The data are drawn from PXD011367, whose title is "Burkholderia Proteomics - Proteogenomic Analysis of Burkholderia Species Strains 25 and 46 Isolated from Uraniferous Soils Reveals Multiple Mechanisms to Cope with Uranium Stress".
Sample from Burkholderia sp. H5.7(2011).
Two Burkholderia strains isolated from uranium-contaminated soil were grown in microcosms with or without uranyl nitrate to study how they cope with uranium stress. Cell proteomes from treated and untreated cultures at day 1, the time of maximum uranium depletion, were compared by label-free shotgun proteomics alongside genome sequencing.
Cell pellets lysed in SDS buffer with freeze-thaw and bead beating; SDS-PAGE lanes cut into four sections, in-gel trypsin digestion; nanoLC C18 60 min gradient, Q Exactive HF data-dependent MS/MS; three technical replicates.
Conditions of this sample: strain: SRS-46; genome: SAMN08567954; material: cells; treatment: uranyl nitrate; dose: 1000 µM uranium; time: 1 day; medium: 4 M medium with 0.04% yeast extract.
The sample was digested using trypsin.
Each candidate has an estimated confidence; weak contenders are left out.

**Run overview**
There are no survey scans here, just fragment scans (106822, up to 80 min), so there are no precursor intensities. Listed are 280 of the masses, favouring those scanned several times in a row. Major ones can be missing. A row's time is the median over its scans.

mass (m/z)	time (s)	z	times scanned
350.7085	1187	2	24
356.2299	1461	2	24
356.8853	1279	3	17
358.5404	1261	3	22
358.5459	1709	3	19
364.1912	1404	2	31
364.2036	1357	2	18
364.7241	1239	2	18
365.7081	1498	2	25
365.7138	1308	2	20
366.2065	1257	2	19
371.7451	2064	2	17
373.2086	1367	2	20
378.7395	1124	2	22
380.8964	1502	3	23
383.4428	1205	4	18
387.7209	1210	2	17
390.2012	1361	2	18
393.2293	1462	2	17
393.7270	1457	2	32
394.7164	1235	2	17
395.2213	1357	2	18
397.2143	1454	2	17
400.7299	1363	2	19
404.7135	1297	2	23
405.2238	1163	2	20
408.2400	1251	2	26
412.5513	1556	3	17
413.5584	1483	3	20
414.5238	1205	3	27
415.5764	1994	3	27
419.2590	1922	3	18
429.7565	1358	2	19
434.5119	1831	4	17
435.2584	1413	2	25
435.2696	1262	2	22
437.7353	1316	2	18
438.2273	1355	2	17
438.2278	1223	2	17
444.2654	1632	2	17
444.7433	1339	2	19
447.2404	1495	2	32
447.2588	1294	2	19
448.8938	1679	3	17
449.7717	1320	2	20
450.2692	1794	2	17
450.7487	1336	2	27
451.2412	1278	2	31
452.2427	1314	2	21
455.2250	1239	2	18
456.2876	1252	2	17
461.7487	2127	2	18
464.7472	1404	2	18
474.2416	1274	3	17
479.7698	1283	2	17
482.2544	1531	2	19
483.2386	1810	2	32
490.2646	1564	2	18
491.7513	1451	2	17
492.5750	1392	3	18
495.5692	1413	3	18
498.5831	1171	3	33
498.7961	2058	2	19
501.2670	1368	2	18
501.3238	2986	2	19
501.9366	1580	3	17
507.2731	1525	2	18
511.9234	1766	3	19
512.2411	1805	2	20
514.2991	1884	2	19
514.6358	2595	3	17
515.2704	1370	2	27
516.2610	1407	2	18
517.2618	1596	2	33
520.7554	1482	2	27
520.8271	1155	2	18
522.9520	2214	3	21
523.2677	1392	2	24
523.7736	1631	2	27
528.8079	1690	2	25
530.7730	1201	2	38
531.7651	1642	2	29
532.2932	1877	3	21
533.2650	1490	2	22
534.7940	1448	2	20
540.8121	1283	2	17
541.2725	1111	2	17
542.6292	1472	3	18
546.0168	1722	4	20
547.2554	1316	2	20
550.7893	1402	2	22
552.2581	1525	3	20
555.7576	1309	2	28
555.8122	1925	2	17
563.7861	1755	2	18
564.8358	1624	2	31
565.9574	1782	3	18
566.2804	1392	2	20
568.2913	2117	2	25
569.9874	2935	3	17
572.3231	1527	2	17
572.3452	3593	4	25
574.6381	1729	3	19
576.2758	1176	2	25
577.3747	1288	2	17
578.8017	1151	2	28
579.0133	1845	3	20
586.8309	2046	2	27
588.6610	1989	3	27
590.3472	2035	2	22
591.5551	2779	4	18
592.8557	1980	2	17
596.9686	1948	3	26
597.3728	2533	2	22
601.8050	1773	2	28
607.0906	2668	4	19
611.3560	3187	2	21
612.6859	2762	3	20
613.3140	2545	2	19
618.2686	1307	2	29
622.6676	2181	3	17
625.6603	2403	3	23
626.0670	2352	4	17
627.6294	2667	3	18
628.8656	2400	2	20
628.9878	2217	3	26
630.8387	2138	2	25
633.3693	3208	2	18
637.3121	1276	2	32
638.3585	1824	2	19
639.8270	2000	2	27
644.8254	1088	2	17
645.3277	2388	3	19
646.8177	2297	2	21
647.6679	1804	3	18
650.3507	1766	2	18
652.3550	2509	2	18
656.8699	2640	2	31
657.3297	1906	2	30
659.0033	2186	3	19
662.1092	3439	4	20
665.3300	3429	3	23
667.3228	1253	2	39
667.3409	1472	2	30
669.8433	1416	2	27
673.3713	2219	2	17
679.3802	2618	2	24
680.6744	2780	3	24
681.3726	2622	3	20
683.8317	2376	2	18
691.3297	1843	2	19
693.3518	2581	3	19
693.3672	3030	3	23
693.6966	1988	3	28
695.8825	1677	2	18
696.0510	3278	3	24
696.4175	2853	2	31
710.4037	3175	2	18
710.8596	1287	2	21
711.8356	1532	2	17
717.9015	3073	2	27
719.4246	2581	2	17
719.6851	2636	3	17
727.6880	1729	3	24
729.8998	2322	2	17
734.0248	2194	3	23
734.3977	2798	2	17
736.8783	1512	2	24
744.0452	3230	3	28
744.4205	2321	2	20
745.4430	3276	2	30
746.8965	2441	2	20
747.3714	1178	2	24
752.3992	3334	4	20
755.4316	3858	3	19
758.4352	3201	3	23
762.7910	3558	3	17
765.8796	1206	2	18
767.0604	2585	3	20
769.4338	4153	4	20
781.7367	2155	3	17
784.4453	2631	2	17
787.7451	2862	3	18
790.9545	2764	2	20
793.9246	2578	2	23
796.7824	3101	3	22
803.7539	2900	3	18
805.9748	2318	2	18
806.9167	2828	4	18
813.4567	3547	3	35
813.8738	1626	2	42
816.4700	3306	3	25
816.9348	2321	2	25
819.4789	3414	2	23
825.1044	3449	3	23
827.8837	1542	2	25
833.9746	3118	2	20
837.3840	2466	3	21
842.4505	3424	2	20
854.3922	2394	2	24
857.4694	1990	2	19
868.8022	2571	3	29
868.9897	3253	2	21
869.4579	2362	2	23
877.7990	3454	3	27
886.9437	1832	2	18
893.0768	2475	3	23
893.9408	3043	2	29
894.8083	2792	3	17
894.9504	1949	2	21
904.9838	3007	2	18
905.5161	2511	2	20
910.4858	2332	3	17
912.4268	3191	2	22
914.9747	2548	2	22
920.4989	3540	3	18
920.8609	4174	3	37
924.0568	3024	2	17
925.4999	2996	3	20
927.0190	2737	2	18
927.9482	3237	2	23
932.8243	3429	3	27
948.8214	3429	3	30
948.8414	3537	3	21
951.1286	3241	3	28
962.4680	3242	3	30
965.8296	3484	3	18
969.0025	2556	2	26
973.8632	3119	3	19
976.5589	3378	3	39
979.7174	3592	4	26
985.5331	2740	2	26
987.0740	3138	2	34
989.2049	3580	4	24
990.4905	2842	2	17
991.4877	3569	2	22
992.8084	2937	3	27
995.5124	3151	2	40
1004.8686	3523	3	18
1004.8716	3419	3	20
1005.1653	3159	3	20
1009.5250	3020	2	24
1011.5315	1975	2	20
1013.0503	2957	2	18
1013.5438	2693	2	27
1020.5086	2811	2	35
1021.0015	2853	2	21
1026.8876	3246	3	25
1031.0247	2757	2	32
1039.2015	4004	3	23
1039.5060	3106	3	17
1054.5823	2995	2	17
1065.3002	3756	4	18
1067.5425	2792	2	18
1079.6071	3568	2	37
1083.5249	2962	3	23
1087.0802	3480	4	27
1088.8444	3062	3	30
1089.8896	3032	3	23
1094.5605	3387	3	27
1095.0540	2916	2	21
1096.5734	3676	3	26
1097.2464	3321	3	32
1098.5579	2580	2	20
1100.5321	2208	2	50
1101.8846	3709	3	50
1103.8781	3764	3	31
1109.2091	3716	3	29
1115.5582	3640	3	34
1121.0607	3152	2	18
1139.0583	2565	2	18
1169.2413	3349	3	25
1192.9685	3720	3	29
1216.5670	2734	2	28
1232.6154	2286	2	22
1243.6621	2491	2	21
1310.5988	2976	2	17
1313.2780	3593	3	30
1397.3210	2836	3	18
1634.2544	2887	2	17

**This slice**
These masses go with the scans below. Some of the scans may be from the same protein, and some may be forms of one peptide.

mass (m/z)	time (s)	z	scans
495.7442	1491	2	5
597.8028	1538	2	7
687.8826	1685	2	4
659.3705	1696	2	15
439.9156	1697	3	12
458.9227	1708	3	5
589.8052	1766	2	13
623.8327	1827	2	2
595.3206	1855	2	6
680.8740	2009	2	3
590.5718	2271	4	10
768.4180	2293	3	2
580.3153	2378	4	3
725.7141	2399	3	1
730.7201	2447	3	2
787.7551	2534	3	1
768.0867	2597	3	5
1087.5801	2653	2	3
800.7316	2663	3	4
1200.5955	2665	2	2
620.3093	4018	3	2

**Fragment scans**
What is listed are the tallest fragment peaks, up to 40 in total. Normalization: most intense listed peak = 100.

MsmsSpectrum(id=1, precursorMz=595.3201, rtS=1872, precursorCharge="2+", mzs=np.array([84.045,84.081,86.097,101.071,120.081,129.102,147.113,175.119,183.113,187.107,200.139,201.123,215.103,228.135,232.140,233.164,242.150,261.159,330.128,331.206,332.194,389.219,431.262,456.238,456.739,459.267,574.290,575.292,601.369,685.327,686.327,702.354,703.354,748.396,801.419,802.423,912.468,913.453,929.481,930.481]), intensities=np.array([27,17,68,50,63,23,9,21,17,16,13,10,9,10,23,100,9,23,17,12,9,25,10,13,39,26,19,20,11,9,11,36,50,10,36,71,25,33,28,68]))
Best candidate: FIQVQDQVGR (confidence 99%)
Source protein: DUF2059 domain-containing protein (C5615_20735, A0A105WKY5, Burkholderia cepacia)
Marked peaks: 84.045 (imm(Q-NH3)), 86.097 (imm(L/I)), 101.071 (imm(Q)), 120.081 (imm(F)), 175.119 (y1), 200.139 (int. QV-CO), 228.135 (int. QV), 232.140 (y2), 233.164 (a2), 242.150 (int. IQ), 261.159 (b2), 331.206 (y3), 389.219 (b3), 456.238 (y8-H2O 2+), 459.267 (y4), 574.290 (y5), 685.327 (y6-NH3), 702.354 (y6), 801.419 (y7), 929.481 (y8)

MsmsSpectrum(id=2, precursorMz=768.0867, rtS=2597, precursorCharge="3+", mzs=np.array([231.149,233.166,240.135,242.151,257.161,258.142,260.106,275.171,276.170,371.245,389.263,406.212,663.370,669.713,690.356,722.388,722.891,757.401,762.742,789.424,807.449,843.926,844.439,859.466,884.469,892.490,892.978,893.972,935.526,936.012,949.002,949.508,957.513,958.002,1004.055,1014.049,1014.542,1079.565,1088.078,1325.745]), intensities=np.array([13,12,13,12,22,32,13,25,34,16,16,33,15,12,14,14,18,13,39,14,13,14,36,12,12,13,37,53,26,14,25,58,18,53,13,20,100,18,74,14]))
Best candidate: KFIQVQDQVGRDVVNGLMQK (confidence 90%)
Source protein: DUF2059 domain-containing protein (C5615_20735, A0A105WKY5, Burkholderia cepacia)
Marked peaks: 242.151 (int. IQ), 257.161 (y2-H2O), 258.142 (y2-NH3), 260.106 (int. MQ), 275.171 (y2), 276.170 (b2), 371.245 (b3-H2O), 406.212 (y3), 690.356 (y6), 722.388 (y13 2+), 722.891 (y13 2+ M+1), 757.401 (b13 2+), 789.424 (y7), 843.926 (y15 2+), 859.466 (b7), 884.469 (y16-H2O 2+), 892.490 (b16 2+), 949.002 (b17 2+), 957.513 (y17 2+), 1014.049 (y18 2+), 1014.542 (b18 2+)

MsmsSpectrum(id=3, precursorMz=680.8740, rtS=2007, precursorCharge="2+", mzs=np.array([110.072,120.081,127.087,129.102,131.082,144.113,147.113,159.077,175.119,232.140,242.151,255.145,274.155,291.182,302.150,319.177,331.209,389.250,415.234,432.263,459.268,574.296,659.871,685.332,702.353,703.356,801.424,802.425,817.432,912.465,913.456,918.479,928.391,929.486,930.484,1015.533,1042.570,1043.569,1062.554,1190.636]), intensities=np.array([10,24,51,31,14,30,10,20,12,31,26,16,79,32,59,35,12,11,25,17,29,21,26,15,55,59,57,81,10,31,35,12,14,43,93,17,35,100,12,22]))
Relative to scan 1, the neutral mass is about 171.11 Da heavier. Shared peaks include that scan's y1, y2, y3, y4, y5, y6, y7 and y8. Shifted by that mass: that scan's b2 to 432.263 (b3 here).
Best candidate: K(carb)FIQVQDQVGR (confidence 85%)
Source protein: DUF2059 domain-containing protein (C5615_20735, A0A105WKY5, Burkholderia cepacia)
Marked peaks: 120.081 (imm(F)), 144.113 (a1), 175.119 (y1), 232.140 (y2), 242.151 (int. IQ), 291.182 (a2), 302.150 (b2-NH3), 319.177 (b2), 331.209 (y3), 415.234 (b3-NH3), 432.263 (b3), 459.268 (y4), 574.296 (y5), 685.332 (y6-NH3), 702.353 (y6), 801.424 (y7), 912.465 (y8-NH3), 929.486 (y8), 1042.570 (y9)

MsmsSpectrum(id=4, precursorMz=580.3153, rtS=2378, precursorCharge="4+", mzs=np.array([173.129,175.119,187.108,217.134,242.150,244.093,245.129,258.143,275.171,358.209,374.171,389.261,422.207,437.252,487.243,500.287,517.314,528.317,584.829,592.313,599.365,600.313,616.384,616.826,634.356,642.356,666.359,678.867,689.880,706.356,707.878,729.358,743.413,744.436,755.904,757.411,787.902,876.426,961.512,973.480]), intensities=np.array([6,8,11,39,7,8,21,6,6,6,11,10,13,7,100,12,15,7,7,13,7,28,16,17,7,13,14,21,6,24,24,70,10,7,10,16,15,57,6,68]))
Compared with scan 2, the neutral mass is about 15.99 Da heavier. Shared peaks include that scan's b13 2+ and y2. Moved by the same mass: that scan's y3 to 422.207, y6 to 706.356.
Best candidate: KFIQVQDQVGRDVVNGLM(ox)QK (confidence 99%)
Source protein: DUF2059 domain-containing protein (C5615_20735, A0A105WKY5, Burkholderia cepacia)
Marked peaks: 258.143 (y2-NH3), 275.171 (y2), 358.209 (y3-CH4SO), 422.207 (y3), 500.287 (b4-NH3), 517.314 (b4), 528.317 (y5-CH4SO), 584.829 (y11-CH4SO 2+), 592.313 (y5), 616.384 (b5), 616.826 (y11 2+), 634.356 (y12-CH4SO 2+), 642.356 (y6-CH4SO), 666.359 (y12 2+), 706.356 (y6), 707.878 (b12 2+), 744.436 (b6), 755.904 (y14-CH4SO 2+), 757.411 (b13 2+), 787.902 (y14 2+)
Apparently also in the isolation window: SVPFEYYVR, charge 2, m/z 580.29; its peaks: 175.119 (y1), 187.108 (b2), 437.252 (y3), 600.313 (y4), 729.358 (y5), 876.426 (y6), 973.480 (y7)

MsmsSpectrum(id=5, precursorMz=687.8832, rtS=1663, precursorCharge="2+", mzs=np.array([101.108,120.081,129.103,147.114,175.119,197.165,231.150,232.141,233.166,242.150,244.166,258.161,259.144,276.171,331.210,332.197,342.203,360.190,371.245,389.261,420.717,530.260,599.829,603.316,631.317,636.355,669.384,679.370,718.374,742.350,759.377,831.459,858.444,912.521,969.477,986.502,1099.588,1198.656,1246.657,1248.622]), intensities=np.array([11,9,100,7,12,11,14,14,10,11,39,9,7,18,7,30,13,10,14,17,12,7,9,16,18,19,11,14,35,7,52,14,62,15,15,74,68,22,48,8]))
Compared with scan 3, the neutral mass is about 14.02 Da heavier. Shared peaks include that scan's y1, y2 and y3.
Best candidate: KFIQVQD(cam)QVGR (confidence 75%)
Source protein: DUF2059 domain-containing protein (C5615_20735, A0A105WKY5, Burkholderia cepacia), if the peptide is right
Marked peaks: 101.108 (a1), 120.081 (imm(F)), 175.119 (y1), 232.141 (y2), 242.150 (int. IQ), 258.161 (b2-H2O), 259.144 (b2-NH3), 276.171 (b2), 331.210 (y3), 371.245 (b3-H2O), 420.717 (y7-H2O 2+), 631.317 (y5), 679.370 (precursor-NH3 2+), 742.350 (y6-NH3), 759.377 (y6), 858.444 (y7), 969.477 (y8-NH3), 986.502 (y8), 1099.588 (y9), 1246.657 (y10)

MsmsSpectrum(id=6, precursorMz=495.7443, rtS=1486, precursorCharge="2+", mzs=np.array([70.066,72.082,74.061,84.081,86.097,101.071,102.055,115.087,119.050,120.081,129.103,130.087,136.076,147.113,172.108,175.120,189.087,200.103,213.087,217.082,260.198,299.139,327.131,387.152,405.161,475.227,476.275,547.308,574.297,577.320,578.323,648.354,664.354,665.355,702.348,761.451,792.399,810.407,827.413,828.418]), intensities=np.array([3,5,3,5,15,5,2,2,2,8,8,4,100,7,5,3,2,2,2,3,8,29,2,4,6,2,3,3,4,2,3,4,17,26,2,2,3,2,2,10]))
Best candidate: YYSTSEIK (confidence 99%)
Source protein: DUF2059 domain-containing protein (C5615_20735, A0A105WKY5, Burkholderia cepacia)
Marked peaks: 74.061 (imm(T)), 84.081 (imm(K-NH3)), 86.097 (imm(L/I)), 102.055 (imm(E)), 129.103 (y1-H2O), 130.087 (y1-NH3), 136.076 (imm(Y)), 147.113 (y1), 189.087 (int. ST), 217.082 (int. SE), 260.198 (y2), 299.139 (a2), 327.131 (b2), 405.161 (int. STSE), 476.275 (y4), 577.320 (y5), 664.354 (y6), 827.413 (y7)

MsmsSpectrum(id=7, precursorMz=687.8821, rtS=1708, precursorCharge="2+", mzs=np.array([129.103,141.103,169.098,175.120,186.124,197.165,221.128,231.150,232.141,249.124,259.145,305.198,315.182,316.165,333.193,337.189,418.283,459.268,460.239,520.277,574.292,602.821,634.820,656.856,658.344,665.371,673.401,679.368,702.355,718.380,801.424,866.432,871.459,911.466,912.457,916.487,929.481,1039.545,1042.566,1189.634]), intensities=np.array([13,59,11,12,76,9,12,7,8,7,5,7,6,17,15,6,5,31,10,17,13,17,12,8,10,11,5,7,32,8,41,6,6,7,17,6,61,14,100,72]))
Relative to scan 3, this peptide measures about 14.02 Da heavier. The peaks in common include that scan's y1, y2, y4, y5, y6, y7, y8 and y9. Moved by the same mass: that scan's b2 to 333.193.
Best candidate: (cam)-KFIQVQDQVGR (confidence 80%); K(cam)FIQVQDQVGR (confidence 10%)
Source protein: DUF2059 domain-containing protein (C5615_20735, A0A105WKY5, Burkholderia cepacia)
Marked peaks for the first candidate: 175.120 (y1), 186.124 (b1), 232.141 (y2), 305.198 (a2), 315.182 (b2-H2O), 316.165 (b2-NH3), 333.193 (b2), 418.283 (a3), 459.268 (y4), 574.292 (y5), 673.401 (b5), 679.368 (precursor-NH3 2+), 702.355 (y6), 801.424 (y7), 911.466 (y8-H2O), 912.457 (y8-NH3), 916.487 (b7), 929.481 (y8), 1042.566 (y9), 1189.634 (y10)

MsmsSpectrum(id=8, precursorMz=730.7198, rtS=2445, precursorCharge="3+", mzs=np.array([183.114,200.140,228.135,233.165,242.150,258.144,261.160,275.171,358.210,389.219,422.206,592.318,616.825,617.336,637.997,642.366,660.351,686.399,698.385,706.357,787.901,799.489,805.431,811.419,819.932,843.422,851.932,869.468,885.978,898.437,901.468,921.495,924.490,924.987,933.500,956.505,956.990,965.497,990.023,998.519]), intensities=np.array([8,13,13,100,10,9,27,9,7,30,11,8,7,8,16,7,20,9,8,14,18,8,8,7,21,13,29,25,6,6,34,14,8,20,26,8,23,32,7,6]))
Against scan 4, the neutral mass is about 128.09 Da lighter. The peaks in common include scan 4's y2, y3, y5, y6, y11 2+ and y14 2+. Shifted by that mass: that scan's b4 to 389.219 (b3 here).
Best candidate: FIQVQDQVGRDVVNGLM(ox)QK (confidence 99%)
Source protein: DUF2059 domain-containing protein (C5615_20735, A0A105WKY5, Burkholderia cepacia)
Marked peaks: 200.140 (int. QV-CO), 228.135 (int. QV), 233.165 (a2), 242.150 (int. IQ), 258.144 (y2-NH3), 261.160 (b2), 275.171 (y2), 358.210 (y3-CH4SO), 389.219 (b3), 422.206 (y3), 592.318 (y5), 616.825 (y11 2+), 706.357 (y6), 787.901 (y14 2+), 805.431 (y7), 819.932 (y15-CH4SO 2+), 843.422 (y15-NH3 2+), 851.932 (y15 2+), 869.468 (y16-CH4SO 2+), 901.468 (y16 2+), 933.500 (y17-CH4SO 2+), 956.990 (y17-NH3 2+), 965.497 (y17 2+)

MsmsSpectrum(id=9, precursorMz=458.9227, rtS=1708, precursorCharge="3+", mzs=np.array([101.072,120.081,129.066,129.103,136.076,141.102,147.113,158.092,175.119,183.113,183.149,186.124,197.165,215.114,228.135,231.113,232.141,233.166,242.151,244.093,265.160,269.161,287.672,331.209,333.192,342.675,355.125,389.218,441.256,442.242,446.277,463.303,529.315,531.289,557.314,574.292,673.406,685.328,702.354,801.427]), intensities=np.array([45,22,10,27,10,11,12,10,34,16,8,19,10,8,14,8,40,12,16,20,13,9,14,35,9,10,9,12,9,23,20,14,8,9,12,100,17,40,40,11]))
Against scan 3, the neutral mass is about 14.01 Da heavier. Shared peaks include scan 3's y1, y2, y3, y5, y6 and y7. Moved by the same mass: that scan's b2 to 333.192, b3 to 446.277.
Best candidate: (cam)-KFIQVQDQVGR (confidence 80%); K(cam)FIQVQDQVGR (confidence 10%)
Source protein: DUF2059 domain-containing protein (C5615_20735, A0A105WKY5, Burkholderia cepacia)
Marked peaks for the first candidate: 101.072 (imm(Q)), 120.081 (imm(F)), 158.092 (y1-NH3), 175.119 (y1), 186.124 (b1), 215.114 (y2-NH3), 228.135 (int. QV), 232.141 (y2), 242.151 (int. IQ), 244.093 (int. QD), 287.672 (b4 2+), 331.209 (y3), 333.192 (b2), 342.675 (y6-H2O 2+), 389.218 (int. FIQ), 441.256 (y4-H2O), 442.242 (y4-NH3), 446.277 (b3), 557.314 (b4-NH3), 574.292 (y5), 673.406 (b5), 685.328 (y6-NH3), 702.354 (y6), 801.427 (y7)

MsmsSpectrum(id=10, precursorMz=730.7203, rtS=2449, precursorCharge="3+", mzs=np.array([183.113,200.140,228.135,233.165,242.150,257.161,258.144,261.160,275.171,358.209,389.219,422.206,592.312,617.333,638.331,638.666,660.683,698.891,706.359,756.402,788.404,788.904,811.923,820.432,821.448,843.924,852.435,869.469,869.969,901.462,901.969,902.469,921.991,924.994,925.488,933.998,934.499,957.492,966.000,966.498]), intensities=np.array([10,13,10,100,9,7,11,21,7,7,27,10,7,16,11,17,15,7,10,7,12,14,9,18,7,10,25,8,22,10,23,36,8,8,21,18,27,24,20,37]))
The same precursor as scan 8 and at about the same time. The peaks in common include that scan's b2, b3, y2, y3, y5, y6 and y16 2+.
Best candidate: FIQVQDQVGRDVVNGLM(ox)QK (confidence 90%)
Source protein: DUF2059 domain-containing protein (C5615_20735, A0A105WKY5, Burkholderia cepacia)
Marked peaks: 233.165 (a2), 257.161 (y2-H2O), 258.144 (y2-NH3), 261.160 (b2), 275.171 (y2), 358.209 (y3-CH4SO), 389.219 (b3), 422.206 (y3), 592.312 (y5), 706.359 (y6), 788.404 (y7-NH3), 869.469 (y16-CH4SO 2+), 901.462 (y16 2+)

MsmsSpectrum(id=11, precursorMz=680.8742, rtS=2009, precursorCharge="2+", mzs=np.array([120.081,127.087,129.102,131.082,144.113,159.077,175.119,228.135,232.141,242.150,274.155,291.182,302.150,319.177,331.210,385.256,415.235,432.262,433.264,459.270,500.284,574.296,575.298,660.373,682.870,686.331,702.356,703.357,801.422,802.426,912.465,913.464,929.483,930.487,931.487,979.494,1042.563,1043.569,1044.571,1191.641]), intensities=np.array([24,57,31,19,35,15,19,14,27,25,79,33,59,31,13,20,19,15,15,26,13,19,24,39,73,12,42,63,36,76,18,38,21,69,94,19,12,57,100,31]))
Same precursor as scan 3 and at about the same time. Recurring here: that scan's y2, y3, y4, y5, y6, y7, y8 and y9.
Best candidate: K(carb)FIQVQDQVGR (confidence 75%); (carb)-KFIQVQDQVGR (confidence 10%)
Source protein: DUF2059 domain-containing protein (C5615_20735, A0A105WKY5, Burkholderia cepacia)
Marked peaks for the first candidate: 120.081 (imm(F)), 144.113 (a1), 175.119 (y1), 232.141 (y2), 291.182 (a2), 302.150 (b2-NH3), 319.177 (b2), 331.210 (y3), 415.235 (b3-NH3), 432.262 (b3), 459.270 (y4), 574.296 (y5), 702.356 (y6), 801.422 (y7), 912.465 (y8-NH3), 929.483 (y8), 1042.563 (y9)

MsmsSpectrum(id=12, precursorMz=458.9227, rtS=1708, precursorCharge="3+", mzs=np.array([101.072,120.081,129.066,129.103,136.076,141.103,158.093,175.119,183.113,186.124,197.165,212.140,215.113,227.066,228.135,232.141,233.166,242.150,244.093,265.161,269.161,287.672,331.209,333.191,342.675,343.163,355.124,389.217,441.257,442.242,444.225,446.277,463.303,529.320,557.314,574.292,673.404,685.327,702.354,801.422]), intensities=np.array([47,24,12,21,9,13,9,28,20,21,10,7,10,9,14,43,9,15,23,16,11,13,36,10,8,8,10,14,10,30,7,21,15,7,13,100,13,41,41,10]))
Against scan 3, this peptide measures about 14.01 Da heavier. Recurring here: scan 3's y1, y2, y3, y5, y6 and y7. Shifted by that mass: scan 3's b2 to 333.191, b3 to 446.277.
Best candidate: (cam)-KFIQVQDQVGR (confidence 80%); K(cam)FIQVQDQVGR (confidence 5%)
Source protein: DUF2059 domain-containing protein (C5615_20735, A0A105WKY5, Burkholderia cepacia)
Marked peaks for the first candidate: 101.072 (imm(Q)), 120.081 (imm(F)), 158.093 (y1-NH3), 175.119 (y1), 186.124 (b1), 215.113 (y2-NH3), 228.135 (int. QV), 232.141 (y2), 242.150 (int. IQ), 244.093 (int. QD), 287.672 (b4 2+), 331.209 (y3), 333.191 (b2), 342.675 (y6-H2O 2+), 343.163 (y6-NH3 2+), 389.217 (int. FIQ), 441.257 (y4-H2O), 442.242 (y4-NH3), 446.277 (b3), 557.314 (b4-NH3), 574.292 (y5), 673.404 (b5), 685.327 (y6-NH3), 702.354 (y6), 801.422 (y7)

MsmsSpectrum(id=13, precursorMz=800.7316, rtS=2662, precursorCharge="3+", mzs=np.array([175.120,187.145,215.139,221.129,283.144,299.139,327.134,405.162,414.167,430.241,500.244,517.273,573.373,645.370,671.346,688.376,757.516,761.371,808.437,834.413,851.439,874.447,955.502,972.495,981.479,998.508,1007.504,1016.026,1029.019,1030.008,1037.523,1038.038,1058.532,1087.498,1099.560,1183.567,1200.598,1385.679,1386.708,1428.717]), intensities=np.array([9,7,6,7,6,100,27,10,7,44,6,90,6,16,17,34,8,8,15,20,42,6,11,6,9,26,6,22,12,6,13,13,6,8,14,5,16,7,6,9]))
Best candidate: YYSTSEIKDLTTFYK(carb)SPTGR (confidence 90%)
Source protein: DUF2059 domain-containing protein (C5615_20735, A0A105WKY5, Burkholderia cepacia)
Marked peaks: 175.120 (y1), 187.145 (int. LT-CO), 215.139 (int. LT), 299.139 (a2), 327.134 (b2), 405.162 (int. STSE), 414.167 (b3), 430.241 (y4), 500.244 (y5-NH3), 517.273 (y5), 671.346 (y6-NH3), 688.376 (y6), 834.413 (y7-NH3), 851.439 (y7), 981.479 (y8-NH3), 998.508 (y8), 1029.019 (y18-NH3 2+), 1037.523 (y18 2+), 1087.498 (b9), 1099.560 (y9), 1200.598 (precursor 2+), 1428.717 (y12)

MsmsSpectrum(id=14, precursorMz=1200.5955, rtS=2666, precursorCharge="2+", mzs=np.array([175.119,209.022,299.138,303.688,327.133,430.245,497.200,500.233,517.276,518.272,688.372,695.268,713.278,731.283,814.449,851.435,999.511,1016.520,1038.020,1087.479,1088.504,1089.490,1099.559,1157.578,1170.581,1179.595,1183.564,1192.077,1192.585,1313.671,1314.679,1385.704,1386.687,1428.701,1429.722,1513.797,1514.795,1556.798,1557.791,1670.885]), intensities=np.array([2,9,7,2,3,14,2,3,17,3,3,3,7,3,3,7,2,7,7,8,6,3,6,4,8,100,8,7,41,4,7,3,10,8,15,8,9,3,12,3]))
Same neutral mass as scan 13, at another charge and at about the same time. The peaks in common include scan 13's b9, y1, y4, y5, y6, y7, y9 and y12.
Best candidate: YYSTSEIKDLTTFYK(carb)SPTGR (confidence 90%)
Source protein: DUF2059 domain-containing protein (C5615_20735, A0A105WKY5, Burkholderia cepacia)
Marked peaks: 175.119 (y1), 299.138 (a2), 327.133 (b2), 430.245 (y4), 497.200 (b4-H2O), 517.276 (y5), 688.372 (y6), 713.278 (b6-H2O), 731.283 (b6), 851.435 (y7), 1087.479 (b9), 1099.559 (y9), 1183.564 (b10-NH3), 1192.077 (precursor-NH3 2+), 1313.671 (y11), 1428.701 (y12), 1556.798 (y13)

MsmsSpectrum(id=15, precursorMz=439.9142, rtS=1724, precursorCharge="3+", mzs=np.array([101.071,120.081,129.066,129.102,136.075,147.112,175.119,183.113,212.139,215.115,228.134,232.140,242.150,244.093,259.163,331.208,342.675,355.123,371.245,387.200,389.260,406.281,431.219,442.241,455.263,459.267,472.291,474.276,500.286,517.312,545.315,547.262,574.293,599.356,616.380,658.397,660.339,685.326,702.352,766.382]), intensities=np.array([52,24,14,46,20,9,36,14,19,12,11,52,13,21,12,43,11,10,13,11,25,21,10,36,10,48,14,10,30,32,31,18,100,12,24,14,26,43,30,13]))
Relative to scan 3, the neutral mass is about 43.01 Da lighter. The peaks in common include scan 3's y1, y2, y3, y4, y5 and y6.
Best candidate: KFIQVQDQVGR (confidence 99%)
Source protein: DUF2059 domain-containing protein (C5615_20735, A0A105WKY5, Burkholderia cepacia)
Marked peaks: 101.071 (imm(Q)), 120.081 (imm(F)), 175.119 (y1), 215.115 (y2-NH3), 228.134 (int. QV), 232.140 (y2), 242.150 (int. IQ), 244.093 (int. QD), 259.163 (b4 2+), 331.208 (y3), 342.675 (y6-H2O 2+), 371.245 (b3-H2O), 442.241 (y4-NH3), 459.267 (y4), 500.286 (b4-NH3), 517.312 (b4), 574.293 (y5), 599.356 (b5-NH3), 616.380 (b5), 685.326 (y6-NH3), 702.352 (y6)

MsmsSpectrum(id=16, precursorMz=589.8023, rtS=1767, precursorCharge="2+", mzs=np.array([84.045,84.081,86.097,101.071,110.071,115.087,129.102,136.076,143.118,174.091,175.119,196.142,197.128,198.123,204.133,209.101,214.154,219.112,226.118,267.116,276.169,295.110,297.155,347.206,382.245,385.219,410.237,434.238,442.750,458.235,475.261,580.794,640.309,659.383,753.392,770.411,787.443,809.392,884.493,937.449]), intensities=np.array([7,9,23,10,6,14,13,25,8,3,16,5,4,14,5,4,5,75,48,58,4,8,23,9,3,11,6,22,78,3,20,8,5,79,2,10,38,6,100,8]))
Best candidate: YMPQAIQATR (confidence 99%)
Source protein: DUF2059 domain-containing protein (C5615_20735, A0A105WKY5, Burkholderia cepacia)
Marked peaks: 84.045 (imm(Q-NH3)), 86.097 (imm(L/I)), 101.071 (imm(Q)), 136.076 (imm(Y)), 175.119 (y1), 198.123 (int. PQ-CO), 226.118 (int. PQ), 267.116 (a2), 276.169 (y2), 295.110 (b2), 297.155 (int. PQA), 347.206 (y3), 385.219 (y7-H2O 2+), 410.237 (int. PQAI), 434.238 (y8-NH3 2+), 442.750 (y8 2+), 458.235 (y4-NH3), 475.261 (y4), 580.794 (precursor-H2O 2+), 659.383 (y6), 770.411 (y7-NH3), 787.443 (y7), 884.493 (y8)

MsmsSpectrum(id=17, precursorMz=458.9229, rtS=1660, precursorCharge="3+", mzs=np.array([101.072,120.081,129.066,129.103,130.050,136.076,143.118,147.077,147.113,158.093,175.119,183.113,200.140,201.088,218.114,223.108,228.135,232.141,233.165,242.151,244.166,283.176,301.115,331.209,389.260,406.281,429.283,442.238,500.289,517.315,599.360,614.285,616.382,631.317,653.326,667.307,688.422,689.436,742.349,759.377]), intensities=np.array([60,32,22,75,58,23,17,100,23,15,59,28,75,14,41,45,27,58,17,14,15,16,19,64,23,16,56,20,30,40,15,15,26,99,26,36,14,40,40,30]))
Compared with scan 15, the neutral mass is about 57.03 Da heavier. Shared peaks include that scan's b4, b5, y1, y2 and y3. Shifted by that mass: that scan's y5 to 631.317, y6 to 759.377.
Best candidate: KFIQVQD(cam)QVGR (confidence 75%)
Source protein: DUF2059 domain-containing protein (C5615_20735, A0A105WKY5, Burkholderia cepacia), if the peptide is right
Marked peaks: 101.072 (imm(Q)), 120.081 (imm(F)), 158.093 (y1-NH3), 175.119 (y1), 232.141 (y2), 331.209 (y3), 442.238 (y4-NH3), 500.289 (b4-NH3), 517.315 (b4), 599.360 (b5-NH3), 614.285 (y5-NH3), 616.382 (b5), 631.317 (y5), 742.349 (y6-NH3), 759.377 (y6)

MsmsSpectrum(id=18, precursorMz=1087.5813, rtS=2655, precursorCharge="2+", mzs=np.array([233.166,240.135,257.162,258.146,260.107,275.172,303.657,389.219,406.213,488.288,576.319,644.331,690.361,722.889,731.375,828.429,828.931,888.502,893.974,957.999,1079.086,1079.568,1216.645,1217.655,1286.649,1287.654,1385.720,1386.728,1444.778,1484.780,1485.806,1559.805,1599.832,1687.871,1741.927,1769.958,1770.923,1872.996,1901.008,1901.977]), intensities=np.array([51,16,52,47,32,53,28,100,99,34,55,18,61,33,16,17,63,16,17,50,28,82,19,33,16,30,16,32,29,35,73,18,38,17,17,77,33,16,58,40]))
Against scan 8, this peptide measures about 15.99 Da lighter. The peaks in common include that scan's b3 and y2. Shifted by that mass: that scan's y3 to 406.213, y5 to 576.319, y6 to 690.361.
Best candidate: FIQVQDQVGRDVVNGLMQK (confidence 99%)
Source protein: DUF2059 domain-containing protein (C5615_20735, A0A105WKY5, Burkholderia cepacia)
Marked peaks: 233.166 (a2), 257.162 (y2-H2O), 258.146 (y2-NH3), 260.107 (int. MQ), 275.172 (y2), 389.219 (b3), 406.213 (y3), 488.288 (b4), 576.319 (y5), 690.361 (y6), 731.375 (b6), 828.429 (b15 2+), 888.502 (y8), 1216.645 (y11), 1286.649 (b11), 1385.720 (b12), 1484.780 (b13)

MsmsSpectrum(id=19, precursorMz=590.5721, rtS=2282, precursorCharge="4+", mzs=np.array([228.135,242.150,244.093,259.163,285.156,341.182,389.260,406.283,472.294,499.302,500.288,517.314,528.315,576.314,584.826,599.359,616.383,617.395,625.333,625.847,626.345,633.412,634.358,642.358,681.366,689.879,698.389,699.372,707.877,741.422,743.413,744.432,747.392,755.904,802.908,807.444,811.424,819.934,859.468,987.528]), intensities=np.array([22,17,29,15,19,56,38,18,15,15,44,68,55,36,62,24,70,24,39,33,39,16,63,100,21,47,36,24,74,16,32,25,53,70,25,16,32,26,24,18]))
Best candidate: KFIQVQDQVGRDVVNGLM(cam)QK (confidence 35%)
Source protein: DUF2059 domain-containing protein (C5615_20735, A0A105WKY5, Burkholderia cepacia), if the peptide is right
Marked peaks: 259.163 (b4 2+), 285.156 (int. QVG), 389.260 (b3), 499.302 (b4-H2O), 500.288 (b4-NH3), 517.314 (b4), 576.314 (y4), 599.359 (b5-NH3), 616.383 (b5), 699.372 (b12-NH3 2+), 707.877 (b12 2+), 744.432 (b6), 747.392 (y6), 859.468 (b7), 987.528 (b8)

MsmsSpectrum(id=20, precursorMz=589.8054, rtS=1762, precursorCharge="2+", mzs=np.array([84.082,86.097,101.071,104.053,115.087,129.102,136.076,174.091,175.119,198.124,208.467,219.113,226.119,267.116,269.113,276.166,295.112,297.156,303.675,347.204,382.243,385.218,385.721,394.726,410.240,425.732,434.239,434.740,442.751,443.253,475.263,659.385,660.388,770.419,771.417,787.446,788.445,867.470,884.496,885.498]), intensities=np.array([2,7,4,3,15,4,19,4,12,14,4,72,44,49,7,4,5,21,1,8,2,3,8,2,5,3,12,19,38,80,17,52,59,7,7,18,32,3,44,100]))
The same precursor as scan 16 and at about the same time. Shared peaks include scan 16's y1, y2, y3, y4, y6, y7, y8 and y8 2+.
Best candidate: YMPQAIQATR (confidence 99%)
Source protein: DUF2059 domain-containing protein (C5615_20735, A0A105WKY5, Burkholderia cepacia)
Marked peaks: 86.097 (imm(L/I)), 101.071 (imm(Q)), 104.053 (imm(M)), 136.076 (imm(Y)), 175.119 (y1), 267.116 (a2), 276.166 (y2), 295.112 (b2), 297.156 (int. PQA), 347.204 (y3), 385.218 (y7-H2O 2+), 410.240 (int. PQAI), 434.239 (y8-NH3 2+), 442.751 (y8 2+), 475.263 (y4), 659.385 (y6), 770.419 (y7-NH3), 787.446 (y7), 867.470 (y8-NH3), 884.496 (y8)

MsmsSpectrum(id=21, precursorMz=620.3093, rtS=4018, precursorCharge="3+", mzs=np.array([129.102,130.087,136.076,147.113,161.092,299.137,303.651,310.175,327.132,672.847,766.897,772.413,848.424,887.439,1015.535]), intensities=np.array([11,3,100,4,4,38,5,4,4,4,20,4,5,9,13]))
Against scan 13, this peptide measures about 541.27 Da lighter. Shared peaks include scan 13's b2. Moved by the same mass, divided by the ion's charge: scan 13's y6 to 147.113 (y1 here), y7 to 310.175 (y2 here), y12 to 887.439 (y7 here), y18 2+ to 766.897 (y13 2+ here).
Best candidate: YYSTSEIKDLTTFYK (confidence 99%)
Source protein: DUF2059 domain-containing protein (C5615_20735, A0A105WKY5, Burkholderia cepacia)
Marked peaks: 129.102 (y1-H2O), 130.087 (y1-NH3), 136.076 (imm(Y)), 147.113 (y1), 299.137 (a2), 310.175 (y2), 327.132 (b2), 672.847 (y11 2+), 766.897 (y13 2+), 772.413 (y6), 848.424 (y14 2+), 887.439 (y7), 1015.535 (y8)

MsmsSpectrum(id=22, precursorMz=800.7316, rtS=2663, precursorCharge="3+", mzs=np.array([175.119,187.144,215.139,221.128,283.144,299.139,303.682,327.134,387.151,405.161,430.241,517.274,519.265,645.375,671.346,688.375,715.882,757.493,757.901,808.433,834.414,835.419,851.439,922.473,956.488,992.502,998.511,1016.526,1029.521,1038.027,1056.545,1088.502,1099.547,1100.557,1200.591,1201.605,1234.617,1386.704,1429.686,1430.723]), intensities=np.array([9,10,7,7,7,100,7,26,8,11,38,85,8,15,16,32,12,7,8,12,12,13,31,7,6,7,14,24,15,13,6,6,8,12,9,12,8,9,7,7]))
Best candidate: YYSTSEIKDLTTFYK(carb)SPTGR (confidence 40%)
Source protein: DUF2059 domain-containing protein (C5615_20735, A0A105WKY5, Burkholderia cepacia), if the peptide is right
Marked peaks: 175.119 (y1), 187.144 (int. LT-CO), 215.139 (int. LT), 299.139 (a2), 327.134 (b2), 405.161 (int. STSE), 430.241 (y4), 517.274 (y5), 671.346 (y6-NH3), 688.375 (y6), 834.414 (y7-NH3), 851.439 (y7), 998.511 (y8), 1099.547 (y9), 1200.591 (b10), 1201.605 (b10 M+1)

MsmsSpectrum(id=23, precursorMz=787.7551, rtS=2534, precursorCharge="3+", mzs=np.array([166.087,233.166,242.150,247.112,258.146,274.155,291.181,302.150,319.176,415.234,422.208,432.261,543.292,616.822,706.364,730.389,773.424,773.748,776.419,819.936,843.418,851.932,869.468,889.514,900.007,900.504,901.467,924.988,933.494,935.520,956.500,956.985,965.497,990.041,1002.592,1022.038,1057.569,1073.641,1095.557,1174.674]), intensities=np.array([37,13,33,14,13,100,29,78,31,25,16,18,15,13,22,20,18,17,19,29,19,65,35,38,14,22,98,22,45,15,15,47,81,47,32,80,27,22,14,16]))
Best candidate: K(carb)FIQVQDQVGRDVVNGLM(ox)QK (confidence 40%)
Source protein: DUF2059 domain-containing protein (C5615_20735, A0A105WKY5, Burkholderia cepacia), if the peptide is right
Marked peaks: 242.150 (int. IQ), 258.146 (y2-NH3), 291.181 (a2), 302.150 (b2-NH3), 319.176 (b2), 415.234 (b3-NH3), 422.208 (y3), 432.261 (b3), 543.292 (b4-NH3), 616.822 (y11 2+), 730.389 (y13 2+), 819.936 (b14-NH3 2+), 843.418 (y15-NH3 2+), 851.932 (y15 2+), 869.468 (y16-CH4SO 2+), 901.467 (y16 2+), 933.494 (y17-CH4SO 2+), 956.985 (y17-NH3 2+), 965.497 (y17 2+), 990.041 (y18-CH4SO 2+), 1022.038 (y18 2+)

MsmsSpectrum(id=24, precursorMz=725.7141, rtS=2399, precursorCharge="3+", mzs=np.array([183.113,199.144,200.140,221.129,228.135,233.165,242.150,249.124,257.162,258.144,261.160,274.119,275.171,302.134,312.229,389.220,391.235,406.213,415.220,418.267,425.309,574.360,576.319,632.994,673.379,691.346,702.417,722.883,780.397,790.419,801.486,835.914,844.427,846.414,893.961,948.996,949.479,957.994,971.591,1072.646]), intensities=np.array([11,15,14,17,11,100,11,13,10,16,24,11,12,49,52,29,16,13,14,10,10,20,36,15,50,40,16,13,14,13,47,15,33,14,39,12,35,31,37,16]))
Relative to scan 18, the neutral mass is about 0.97 Da heavier. Shared peaks include scan 18's b3, y2, y3 and y5. Shifted by that mass: that scan's y6 to 691.346.
Best candidate: FIQVQDQVGRDVVN(deam)GLMQK (confidence 99%)
Source protein: DUF2059 domain-containing protein (C5615_20735, A0A105WKY5, Burkholderia cepacia)
Marked peaks: 199.144 (int. VV), 200.140 (int. QV-CO), 228.135 (int. QV), 233.165 (a2), 242.150 (int. IQ), 257.162 (y2-H2O), 258.144 (y2-NH3), 261.160 (b2), 275.171 (y2), 389.220 (b3), 406.213 (y3), 576.319 (y5), 691.346 (y6), 722.883 (y13 2+), 780.397 (y14 2+), 790.419 (y7), 835.914 (y15-NH3 2+), 844.427 (y15 2+), 893.961 (y16 2+), 949.479 (y17-NH3 2+), 957.994 (y17 2+)

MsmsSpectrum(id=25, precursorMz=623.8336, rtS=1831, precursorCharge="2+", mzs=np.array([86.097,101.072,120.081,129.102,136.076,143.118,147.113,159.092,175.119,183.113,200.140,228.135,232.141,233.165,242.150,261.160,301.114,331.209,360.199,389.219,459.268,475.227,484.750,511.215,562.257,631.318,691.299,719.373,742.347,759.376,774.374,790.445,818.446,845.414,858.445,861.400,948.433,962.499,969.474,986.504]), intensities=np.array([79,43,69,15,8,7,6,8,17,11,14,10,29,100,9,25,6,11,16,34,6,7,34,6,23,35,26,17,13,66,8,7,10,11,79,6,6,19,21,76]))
Against scan 1, this peptide measures about 57.03 Da heavier. Recurring here: scan 1's b2, b3, y1, y2, y3 and y4. Shifted by that mass: scan 1's y5 to 631.318, y6 to 759.376, y7 to 858.445, y8 to 986.504.
Best candidate: FIQVQD(cam)QVGR (confidence 90%)
Source protein: DUF2059 domain-containing protein (C5615_20735, A0A105WKY5, Burkholderia cepacia)
Marked peaks: 86.097 (imm(L/I)), 101.072 (imm(Q)), 120.081 (imm(F)), 175.119 (y1), 200.140 (int. QV-CO), 228.135 (int. QV), 232.141 (y2), 233.165 (a2), 242.150 (int. IQ), 261.160 (b2), 301.114 (int. QD(cam)), 331.209 (y3), 389.219 (b3), 459.268 (y4), 484.750 (y8-H2O 2+), 631.318 (y5), 742.347 (y6-NH3), 759.376 (y6), 858.445 (y7), 969.474 (y8-NH3), 986.504 (y8)

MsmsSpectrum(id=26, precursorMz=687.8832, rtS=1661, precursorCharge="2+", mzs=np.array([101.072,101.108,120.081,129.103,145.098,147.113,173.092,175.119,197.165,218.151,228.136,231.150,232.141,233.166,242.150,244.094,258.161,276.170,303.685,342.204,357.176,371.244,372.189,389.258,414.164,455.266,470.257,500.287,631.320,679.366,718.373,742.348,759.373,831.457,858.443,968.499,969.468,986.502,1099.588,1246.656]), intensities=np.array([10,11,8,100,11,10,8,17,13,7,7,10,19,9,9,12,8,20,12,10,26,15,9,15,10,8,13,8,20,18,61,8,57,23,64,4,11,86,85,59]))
Against scan 15, the neutral mass is about 57.03 Da heavier. Recurring here: that scan's y1 and y2. Moved by the same mass: that scan's y5 to 631.320, y6 to 759.373.
Best candidate: KFIQVQD(cam)QVGR (confidence 70%)
Source protein: DUF2059 domain-containing protein (C5615_20735, A0A105WKY5, Burkholderia cepacia), if the peptide is right
Marked peaks: 101.072 (imm(Q)), 101.108 (a1), 120.081 (imm(F)), 175.119 (y1), 228.136 (int. QV), 232.141 (y2), 242.150 (int. IQ), 258.161 (b2-H2O), 276.170 (b2), 371.244 (b3-H2O), 389.258 (b3), 500.287 (b4-NH3), 631.320 (y5), 679.366 (precursor-NH3 2+), 742.348 (y6-NH3), 759.373 (y6), 858.443 (y7), 968.499 (y8-H2O), 969.468 (y8-NH3), 986.502 (y8), 1099.588 (y9), 1246.656 (y10)

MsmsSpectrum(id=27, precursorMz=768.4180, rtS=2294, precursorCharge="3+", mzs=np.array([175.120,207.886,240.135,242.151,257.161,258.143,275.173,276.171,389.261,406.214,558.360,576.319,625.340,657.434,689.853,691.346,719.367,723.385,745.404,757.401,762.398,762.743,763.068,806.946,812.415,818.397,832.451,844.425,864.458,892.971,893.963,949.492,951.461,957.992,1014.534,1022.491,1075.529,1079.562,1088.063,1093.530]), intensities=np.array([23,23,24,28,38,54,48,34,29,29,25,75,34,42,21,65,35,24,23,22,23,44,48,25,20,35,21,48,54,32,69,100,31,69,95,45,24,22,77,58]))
Compared with scan 2, the neutral mass is about 0.99 Da heavier. The peaks in common include scan 2's b2, y2 and y3. Shifted by that mass, divided by the ion's charge: scan 2's b16 2+ to 892.971, y6 to 691.346, y15 2+ to 844.425, y17 2+ to 957.992, y18 2+ to 1014.534.
Best candidate: KFIQVQDQVGRDVVN(deam)GLMQK (confidence 99%)
Source protein: DUF2059 domain-containing protein (C5615_20735, A0A105WKY5, Burkholderia cepacia)
Marked peaks: 242.151 (int. IQ), 257.161 (y2-H2O), 258.143 (y2-NH3), 275.173 (y2), 276.171 (b2), 389.261 (b3), 406.214 (y3), 576.319 (y5), 691.346 (y6), 762.743 (precursor-NH3 3+), 806.946 (b14 2+), 844.425 (y15 2+), 864.458 (b15 2+), 892.971 (b16 2+), 893.963 (y16 2+), 957.992 (y17 2+), 1014.534 (y18 2+), 1079.562 (y19-NH3 2+), 1088.063 (y19 2+)

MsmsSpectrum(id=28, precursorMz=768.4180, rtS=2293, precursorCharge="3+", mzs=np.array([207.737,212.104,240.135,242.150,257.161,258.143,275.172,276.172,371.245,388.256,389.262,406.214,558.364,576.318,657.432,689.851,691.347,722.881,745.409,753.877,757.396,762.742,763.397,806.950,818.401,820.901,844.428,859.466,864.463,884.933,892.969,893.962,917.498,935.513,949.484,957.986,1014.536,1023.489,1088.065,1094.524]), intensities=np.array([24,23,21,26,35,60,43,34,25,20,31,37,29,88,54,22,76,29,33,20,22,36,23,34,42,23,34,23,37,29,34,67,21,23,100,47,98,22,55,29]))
The same precursor as scan 27 and at about the same time. The peaks in common include scan 27's y3, y5, y6, y15 2+, y16 2+, y17 2+, y18 2+ and y19 2+.
Best candidate: KFIQVQDQVGRDVVN(deam)GLMQK (confidence 99%)
Source protein: DUF2059 domain-containing protein (C5615_20735, A0A105WKY5, Burkholderia cepacia)
Marked peaks: 242.150 (int. IQ), 257.161 (y2-H2O), 258.143 (y2-NH3), 275.172 (y2), 276.172 (b2), 371.245 (b3-H2O), 389.262 (b3), 406.214 (y3), 576.318 (y5), 691.347 (y6), 722.881 (y13 2+), 762.742 (precursor-NH3 3+), 806.950 (b14 2+), 844.428 (y15 2+), 859.466 (b7), 864.463 (b15 2+), 892.969 (b16 2+), 893.962 (y16 2+), 949.484 (y17-NH3 2+), 957.986 (y17 2+), 1014.536 (y18 2+), 1088.065 (y19 2+)

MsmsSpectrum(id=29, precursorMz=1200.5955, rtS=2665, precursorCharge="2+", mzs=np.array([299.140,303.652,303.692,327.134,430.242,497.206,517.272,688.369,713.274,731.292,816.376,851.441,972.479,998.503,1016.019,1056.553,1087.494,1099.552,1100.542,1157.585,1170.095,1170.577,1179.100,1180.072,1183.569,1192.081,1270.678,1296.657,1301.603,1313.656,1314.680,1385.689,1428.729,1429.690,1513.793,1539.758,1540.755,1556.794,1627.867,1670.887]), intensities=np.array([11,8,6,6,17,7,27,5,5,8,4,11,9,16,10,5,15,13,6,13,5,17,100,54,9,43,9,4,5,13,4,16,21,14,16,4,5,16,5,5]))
The same precursor as scan 14 and at about the same time. Shared peaks include scan 14's b9, y4, y5, y6, y7, y9, y12 and y13.
Best candidate: YYSTSEIKDLTTFYK(carb)SPTGR (confidence 90%)
Source protein: DUF2059 domain-containing protein (C5615_20735, A0A105WKY5, Burkholderia cepacia)
Marked peaks: 299.140 (a2), 327.134 (b2), 430.242 (y4), 497.206 (b4-H2O), 517.272 (y5), 688.369 (y6), 713.274 (b6-H2O), 731.292 (b6), 851.441 (y7), 972.479 (b8), 998.503 (y8), 1087.494 (b9), 1099.552 (y9), 1183.569 (b10-NH3), 1192.081 (precursor-NH3 2+), 1296.657 (y11-NH3), 1301.603 (b11), 1428.729 (y12), 1539.758 (y13-NH3), 1540.755 (y13-NH3 M+1), 1556.794 (y13)

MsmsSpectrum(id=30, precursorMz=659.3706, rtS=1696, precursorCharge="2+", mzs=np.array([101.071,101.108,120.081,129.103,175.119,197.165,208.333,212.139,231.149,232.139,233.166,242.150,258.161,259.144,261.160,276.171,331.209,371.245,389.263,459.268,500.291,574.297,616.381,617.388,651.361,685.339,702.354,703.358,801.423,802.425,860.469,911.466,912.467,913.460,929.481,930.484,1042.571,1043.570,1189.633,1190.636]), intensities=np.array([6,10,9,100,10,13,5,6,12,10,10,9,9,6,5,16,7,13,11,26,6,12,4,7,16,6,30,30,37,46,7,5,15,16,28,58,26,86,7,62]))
The same neutral mass as scan 15, at another charge and at about the same time. Recurring here: scan 15's b5, y1, y2, y3, y4, y5 and y6.
Best candidate: KFIQVQDQVGR (confidence 99%)
Source protein: DUF2059 domain-containing protein (C5615_20735, A0A105WKY5, Burkholderia cepacia)
Marked peaks: 101.071 (imm(Q)), 101.108 (a1), 120.081 (imm(F)), 175.119 (y1), 232.139 (y2), 258.161 (b2-H2O), 259.144 (b2-NH3), 276.171 (b2), 331.209 (y3), 371.245 (b3-H2O), 459.268 (y4), 500.291 (b4-NH3), 574.297 (y5), 616.381 (b5), 702.354 (y6), 801.423 (y7), 911.466 (y8-H2O), 929.481 (y8), 1042.571 (y9), 1189.633 (y10)

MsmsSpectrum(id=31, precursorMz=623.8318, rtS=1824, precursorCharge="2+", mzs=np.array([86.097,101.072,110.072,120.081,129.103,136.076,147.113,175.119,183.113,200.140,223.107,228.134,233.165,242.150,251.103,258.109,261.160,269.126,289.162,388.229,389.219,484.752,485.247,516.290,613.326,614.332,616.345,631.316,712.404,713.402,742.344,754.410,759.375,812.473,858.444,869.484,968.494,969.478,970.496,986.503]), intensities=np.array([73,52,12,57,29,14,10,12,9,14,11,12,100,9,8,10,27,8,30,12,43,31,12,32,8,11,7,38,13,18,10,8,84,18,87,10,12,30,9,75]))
The same neutral mass and time as scan 25, whose b2, b3, y5, y6, y7 and y8 recur. So it is probably the same peptide, although on its own this scan gives no match.
Best candidate: no confident match

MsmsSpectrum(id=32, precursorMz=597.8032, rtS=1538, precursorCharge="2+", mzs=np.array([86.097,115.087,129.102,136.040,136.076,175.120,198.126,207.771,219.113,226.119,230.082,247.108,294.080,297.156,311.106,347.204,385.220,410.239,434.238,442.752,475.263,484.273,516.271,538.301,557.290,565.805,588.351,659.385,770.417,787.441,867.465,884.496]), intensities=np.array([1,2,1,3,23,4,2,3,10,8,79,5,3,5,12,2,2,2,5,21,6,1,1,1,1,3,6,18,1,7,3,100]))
Against scan 20, this peptide measures about 16.00 Da heavier. Recurring here: scan 20's y1, y3, y4, y6, y7, y8 and y8 2+. Moved by the same mass: that scan's b2 to 311.106.
Best candidate: YM(ox)PQAIQATR (confidence 99%)
Source protein: DUF2059 domain-containing protein (C5615_20735, A0A105WKY5, Burkholderia cepacia)
Marked peaks: 86.097 (imm(L/I)), 136.076 (imm(Y)), 175.120 (y1), 198.126 (int. PQ-CO), 226.119 (int. PQ), 247.108 (b2-CH4SO), 297.156 (int. PQA), 311.106 (b2), 347.204 (y3), 385.220 (y7-H2O 2+), 410.239 (int. PQAI), 434.238 (y8-NH3 2+), 442.752 (y8 2+), 475.263 (y4), 484.273 (y9-CH4SO 2+), 516.271 (y9 2+), 538.301 (int. PQAIQ), 565.805 (precursor-CH4SO 2+), 588.351 (y5), 659.385 (y6), 770.417 (y7-NH3), 787.441 (y7), 867.465 (y8-NH3), 884.496 (y8)

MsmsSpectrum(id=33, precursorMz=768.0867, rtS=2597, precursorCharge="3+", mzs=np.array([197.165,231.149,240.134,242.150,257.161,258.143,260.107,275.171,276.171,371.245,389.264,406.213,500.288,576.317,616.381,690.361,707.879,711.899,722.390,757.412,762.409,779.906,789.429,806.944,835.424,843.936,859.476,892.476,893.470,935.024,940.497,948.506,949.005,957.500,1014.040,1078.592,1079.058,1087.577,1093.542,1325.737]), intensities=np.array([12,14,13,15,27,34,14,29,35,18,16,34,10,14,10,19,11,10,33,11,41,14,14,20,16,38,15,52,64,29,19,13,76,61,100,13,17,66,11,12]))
Same precursor as scan 2 and at about the same time. The peaks in common include that scan's y2, y3, y6, y7, y13 2+, y15 2+, y17 2+ and y18 2+.
Best candidate: KFIQVQDQVGRDVVNGLMQK (confidence 99%)
Source protein: DUF2059 domain-containing protein (C5615_20735, A0A105WKY5, Burkholderia cepacia)
Marked peaks: 242.150 (int. IQ), 257.161 (y2-H2O), 258.143 (y2-NH3), 260.107 (int. MQ), 275.171 (y2), 276.171 (b2), 371.245 (b3-H2O), 406.213 (y3), 500.288 (b4-NH3), 576.317 (y5), 616.381 (b5), 690.361 (y6), 707.879 (b12 2+), 722.390 (y13 2+), 757.412 (b13 2+), 762.409 (precursor-NH3 3+), 779.906 (y14 2+), 789.429 (y7), 806.944 (b14 2+), 835.424 (y15-NH3 2+), 843.936 (y15 2+), 859.476 (b7), 892.476 (b16 2+), 893.470 (y16 2+), 940.497 (b17-NH3 2+), 957.500 (y17 2+), 1014.040 (y18 2+), 1079.058 (y19-NH3 2+), 1087.577 (y19 2+)

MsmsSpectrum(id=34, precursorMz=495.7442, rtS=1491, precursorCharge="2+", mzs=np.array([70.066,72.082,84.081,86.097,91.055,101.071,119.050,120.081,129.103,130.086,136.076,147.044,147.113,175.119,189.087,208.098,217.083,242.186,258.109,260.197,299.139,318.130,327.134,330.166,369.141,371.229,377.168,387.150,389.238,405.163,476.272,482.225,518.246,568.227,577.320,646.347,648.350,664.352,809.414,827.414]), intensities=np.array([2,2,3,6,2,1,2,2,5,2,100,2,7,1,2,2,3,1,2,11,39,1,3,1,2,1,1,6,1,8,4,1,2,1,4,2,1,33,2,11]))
Same precursor as scan 6 and at about the same time. Recurring here: scan 6's b2, y1, y2, y4, y5, y6 and y7.
Best candidate: YYSTSEIK (confidence 99%)
Source protein: DUF2059 domain-containing protein (C5615_20735, A0A105WKY5, Burkholderia cepacia)
Marked peaks: 84.081 (imm(K-NH3)), 86.097 (imm(L/I)), 129.103 (y1-H2O), 130.086 (y1-NH3), 136.076 (imm(Y)), 147.113 (y1), 189.087 (int. ST), 217.083 (int. SE), 242.186 (y2-H2O), 260.197 (y2), 299.139 (a2), 318.130 (int. TSE), 327.134 (b2), 330.166 (int. SEI), 371.229 (y3-H2O), 389.238 (y3), 405.163 (int. STSE), 476.272 (y4), 577.320 (y5), 646.347 (y6-H2O), 664.352 (y6), 827.414 (y7)

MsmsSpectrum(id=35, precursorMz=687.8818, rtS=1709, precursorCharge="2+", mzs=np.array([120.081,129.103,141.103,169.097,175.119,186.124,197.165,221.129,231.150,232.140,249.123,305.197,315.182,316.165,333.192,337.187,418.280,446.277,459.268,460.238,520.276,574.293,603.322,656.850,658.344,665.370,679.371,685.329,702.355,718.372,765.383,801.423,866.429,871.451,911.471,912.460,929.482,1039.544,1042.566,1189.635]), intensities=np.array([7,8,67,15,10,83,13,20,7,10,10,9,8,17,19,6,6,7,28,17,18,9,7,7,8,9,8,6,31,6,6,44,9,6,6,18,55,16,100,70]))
Compared with scan 30, the neutral mass is about 57.02 Da heavier. Shared peaks include scan 30's y2, y4, y5, y6, y7, y8, y9 and y10. Moved by the same mass: scan 30's b2 to 333.192.
Best candidate: (cam)-KFIQVQDQVGR (confidence 85%)
Source protein: DUF2059 domain-containing protein (C5615_20735, A0A105WKY5, Burkholderia cepacia)
Marked peaks: 120.081 (imm(F)), 175.119 (y1), 186.124 (b1), 232.140 (y2), 305.197 (a2), 315.182 (b2-H2O), 316.165 (b2-NH3), 333.192 (b2), 418.280 (a3), 446.277 (b3), 459.268 (y4), 574.293 (y5), 679.371 (precursor-NH3 2+), 685.329 (y6-NH3), 702.355 (y6), 801.423 (y7), 911.471 (y8-H2O), 912.460 (y8-NH3), 929.482 (y8), 1042.566 (y9), 1189.635 (y10)

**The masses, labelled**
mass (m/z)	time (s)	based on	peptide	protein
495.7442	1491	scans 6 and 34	YYSTSEIK	DUF2059 domain-containing protein (A0A105WKY5)
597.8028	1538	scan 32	YM(ox)PQAIQATR	DUF2059 domain-containing protein (A0A105WKY5)
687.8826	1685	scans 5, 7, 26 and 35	(cam)-KFIQVQDQVGR	DUF2059 domain-containing protein (A0A105WKY5)
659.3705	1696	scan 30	KFIQVQDQVGR	DUF2059 domain-containing protein (A0A105WKY5)
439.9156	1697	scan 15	KFIQVQDQVGR	DUF2059 domain-containing protein (A0A105WKY5)
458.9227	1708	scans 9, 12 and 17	(cam)-KFIQVQDQVGR (site uncertain)	DUF2059 domain-containing protein (A0A105WKY5)
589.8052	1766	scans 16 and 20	YMPQAIQATR	DUF2059 domain-containing protein (A0A105WKY5)
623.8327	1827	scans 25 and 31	FIQVQD(cam)QVGR	DUF2059 domain-containing protein (A0A105WKY5)
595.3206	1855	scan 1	FIQVQDQVGR	DUF2059 domain-containing protein (A0A105WKY5)
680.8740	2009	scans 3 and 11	K(carb)FIQVQDQVGR	DUF2059 domain-containing protein (A0A105WKY5)
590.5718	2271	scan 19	KFIQVQDQVGRDVVNGLM(cam)QK (only a guess)	DUF2059 domain-containing protein (A0A105WKY5), if the peptide is right
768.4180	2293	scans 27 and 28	KFIQVQDQVGRDVVN(deam)GLMQK	DUF2059 domain-containing protein (A0A105WKY5)
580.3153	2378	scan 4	KFIQVQDQVGRDVVNGLM(ox)QK	DUF2059 domain-containing protein (A0A105WKY5)
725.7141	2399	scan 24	FIQVQDQVGRDVVN(deam)GLMQK	DUF2059 domain-containing protein (A0A105WKY5)
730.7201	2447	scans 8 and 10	FIQVQDQVGRDVVNGLM(ox)QK	DUF2059 domain-containing protein (A0A105WKY5)
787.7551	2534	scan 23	K(carb)FIQVQDQVGRDVVNGLM(ox)QK (only a guess)	DUF2059 domain-containing protein (A0A105WKY5), if the peptide is right
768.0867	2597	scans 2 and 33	KFIQVQDQVGRDVVNGLMQK	DUF2059 domain-containing protein (A0A105WKY5)
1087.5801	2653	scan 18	FIQVQDQVGRDVVNGLMQK	DUF2059 domain-containing protein (A0A105WKY5)
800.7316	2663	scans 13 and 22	YYSTSEIKDLTTFYK(carb)SPTGR	DUF2059 domain-containing protein (A0A105WKY5)
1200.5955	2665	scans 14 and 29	YYSTSEIKDLTTFYK(carb)SPTGR	DUF2059 domain-containing protein (A0A105WKY5)
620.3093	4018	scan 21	YYSTSEIKDLTTFYK	DUF2059 domain-containing protein (A0A105WKY5)

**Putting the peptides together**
- Scans 1, 2, 3, 4, 6, 7, 8, 9, 10, 11, 12, 13, 14, 15, 16, 18, 20, 21, 24, 25, 27, 28, 29, 30, 32, 33, 34 and 35: 8 peptides of DUF2059 domain-containing protein (C5615_20735, A0A105WKY5, Burkholderia cepacia). These scans cover residues 136-185 of its 199 residues. Scans 5, 17, 19, 22, 23 and 26 may belong here too.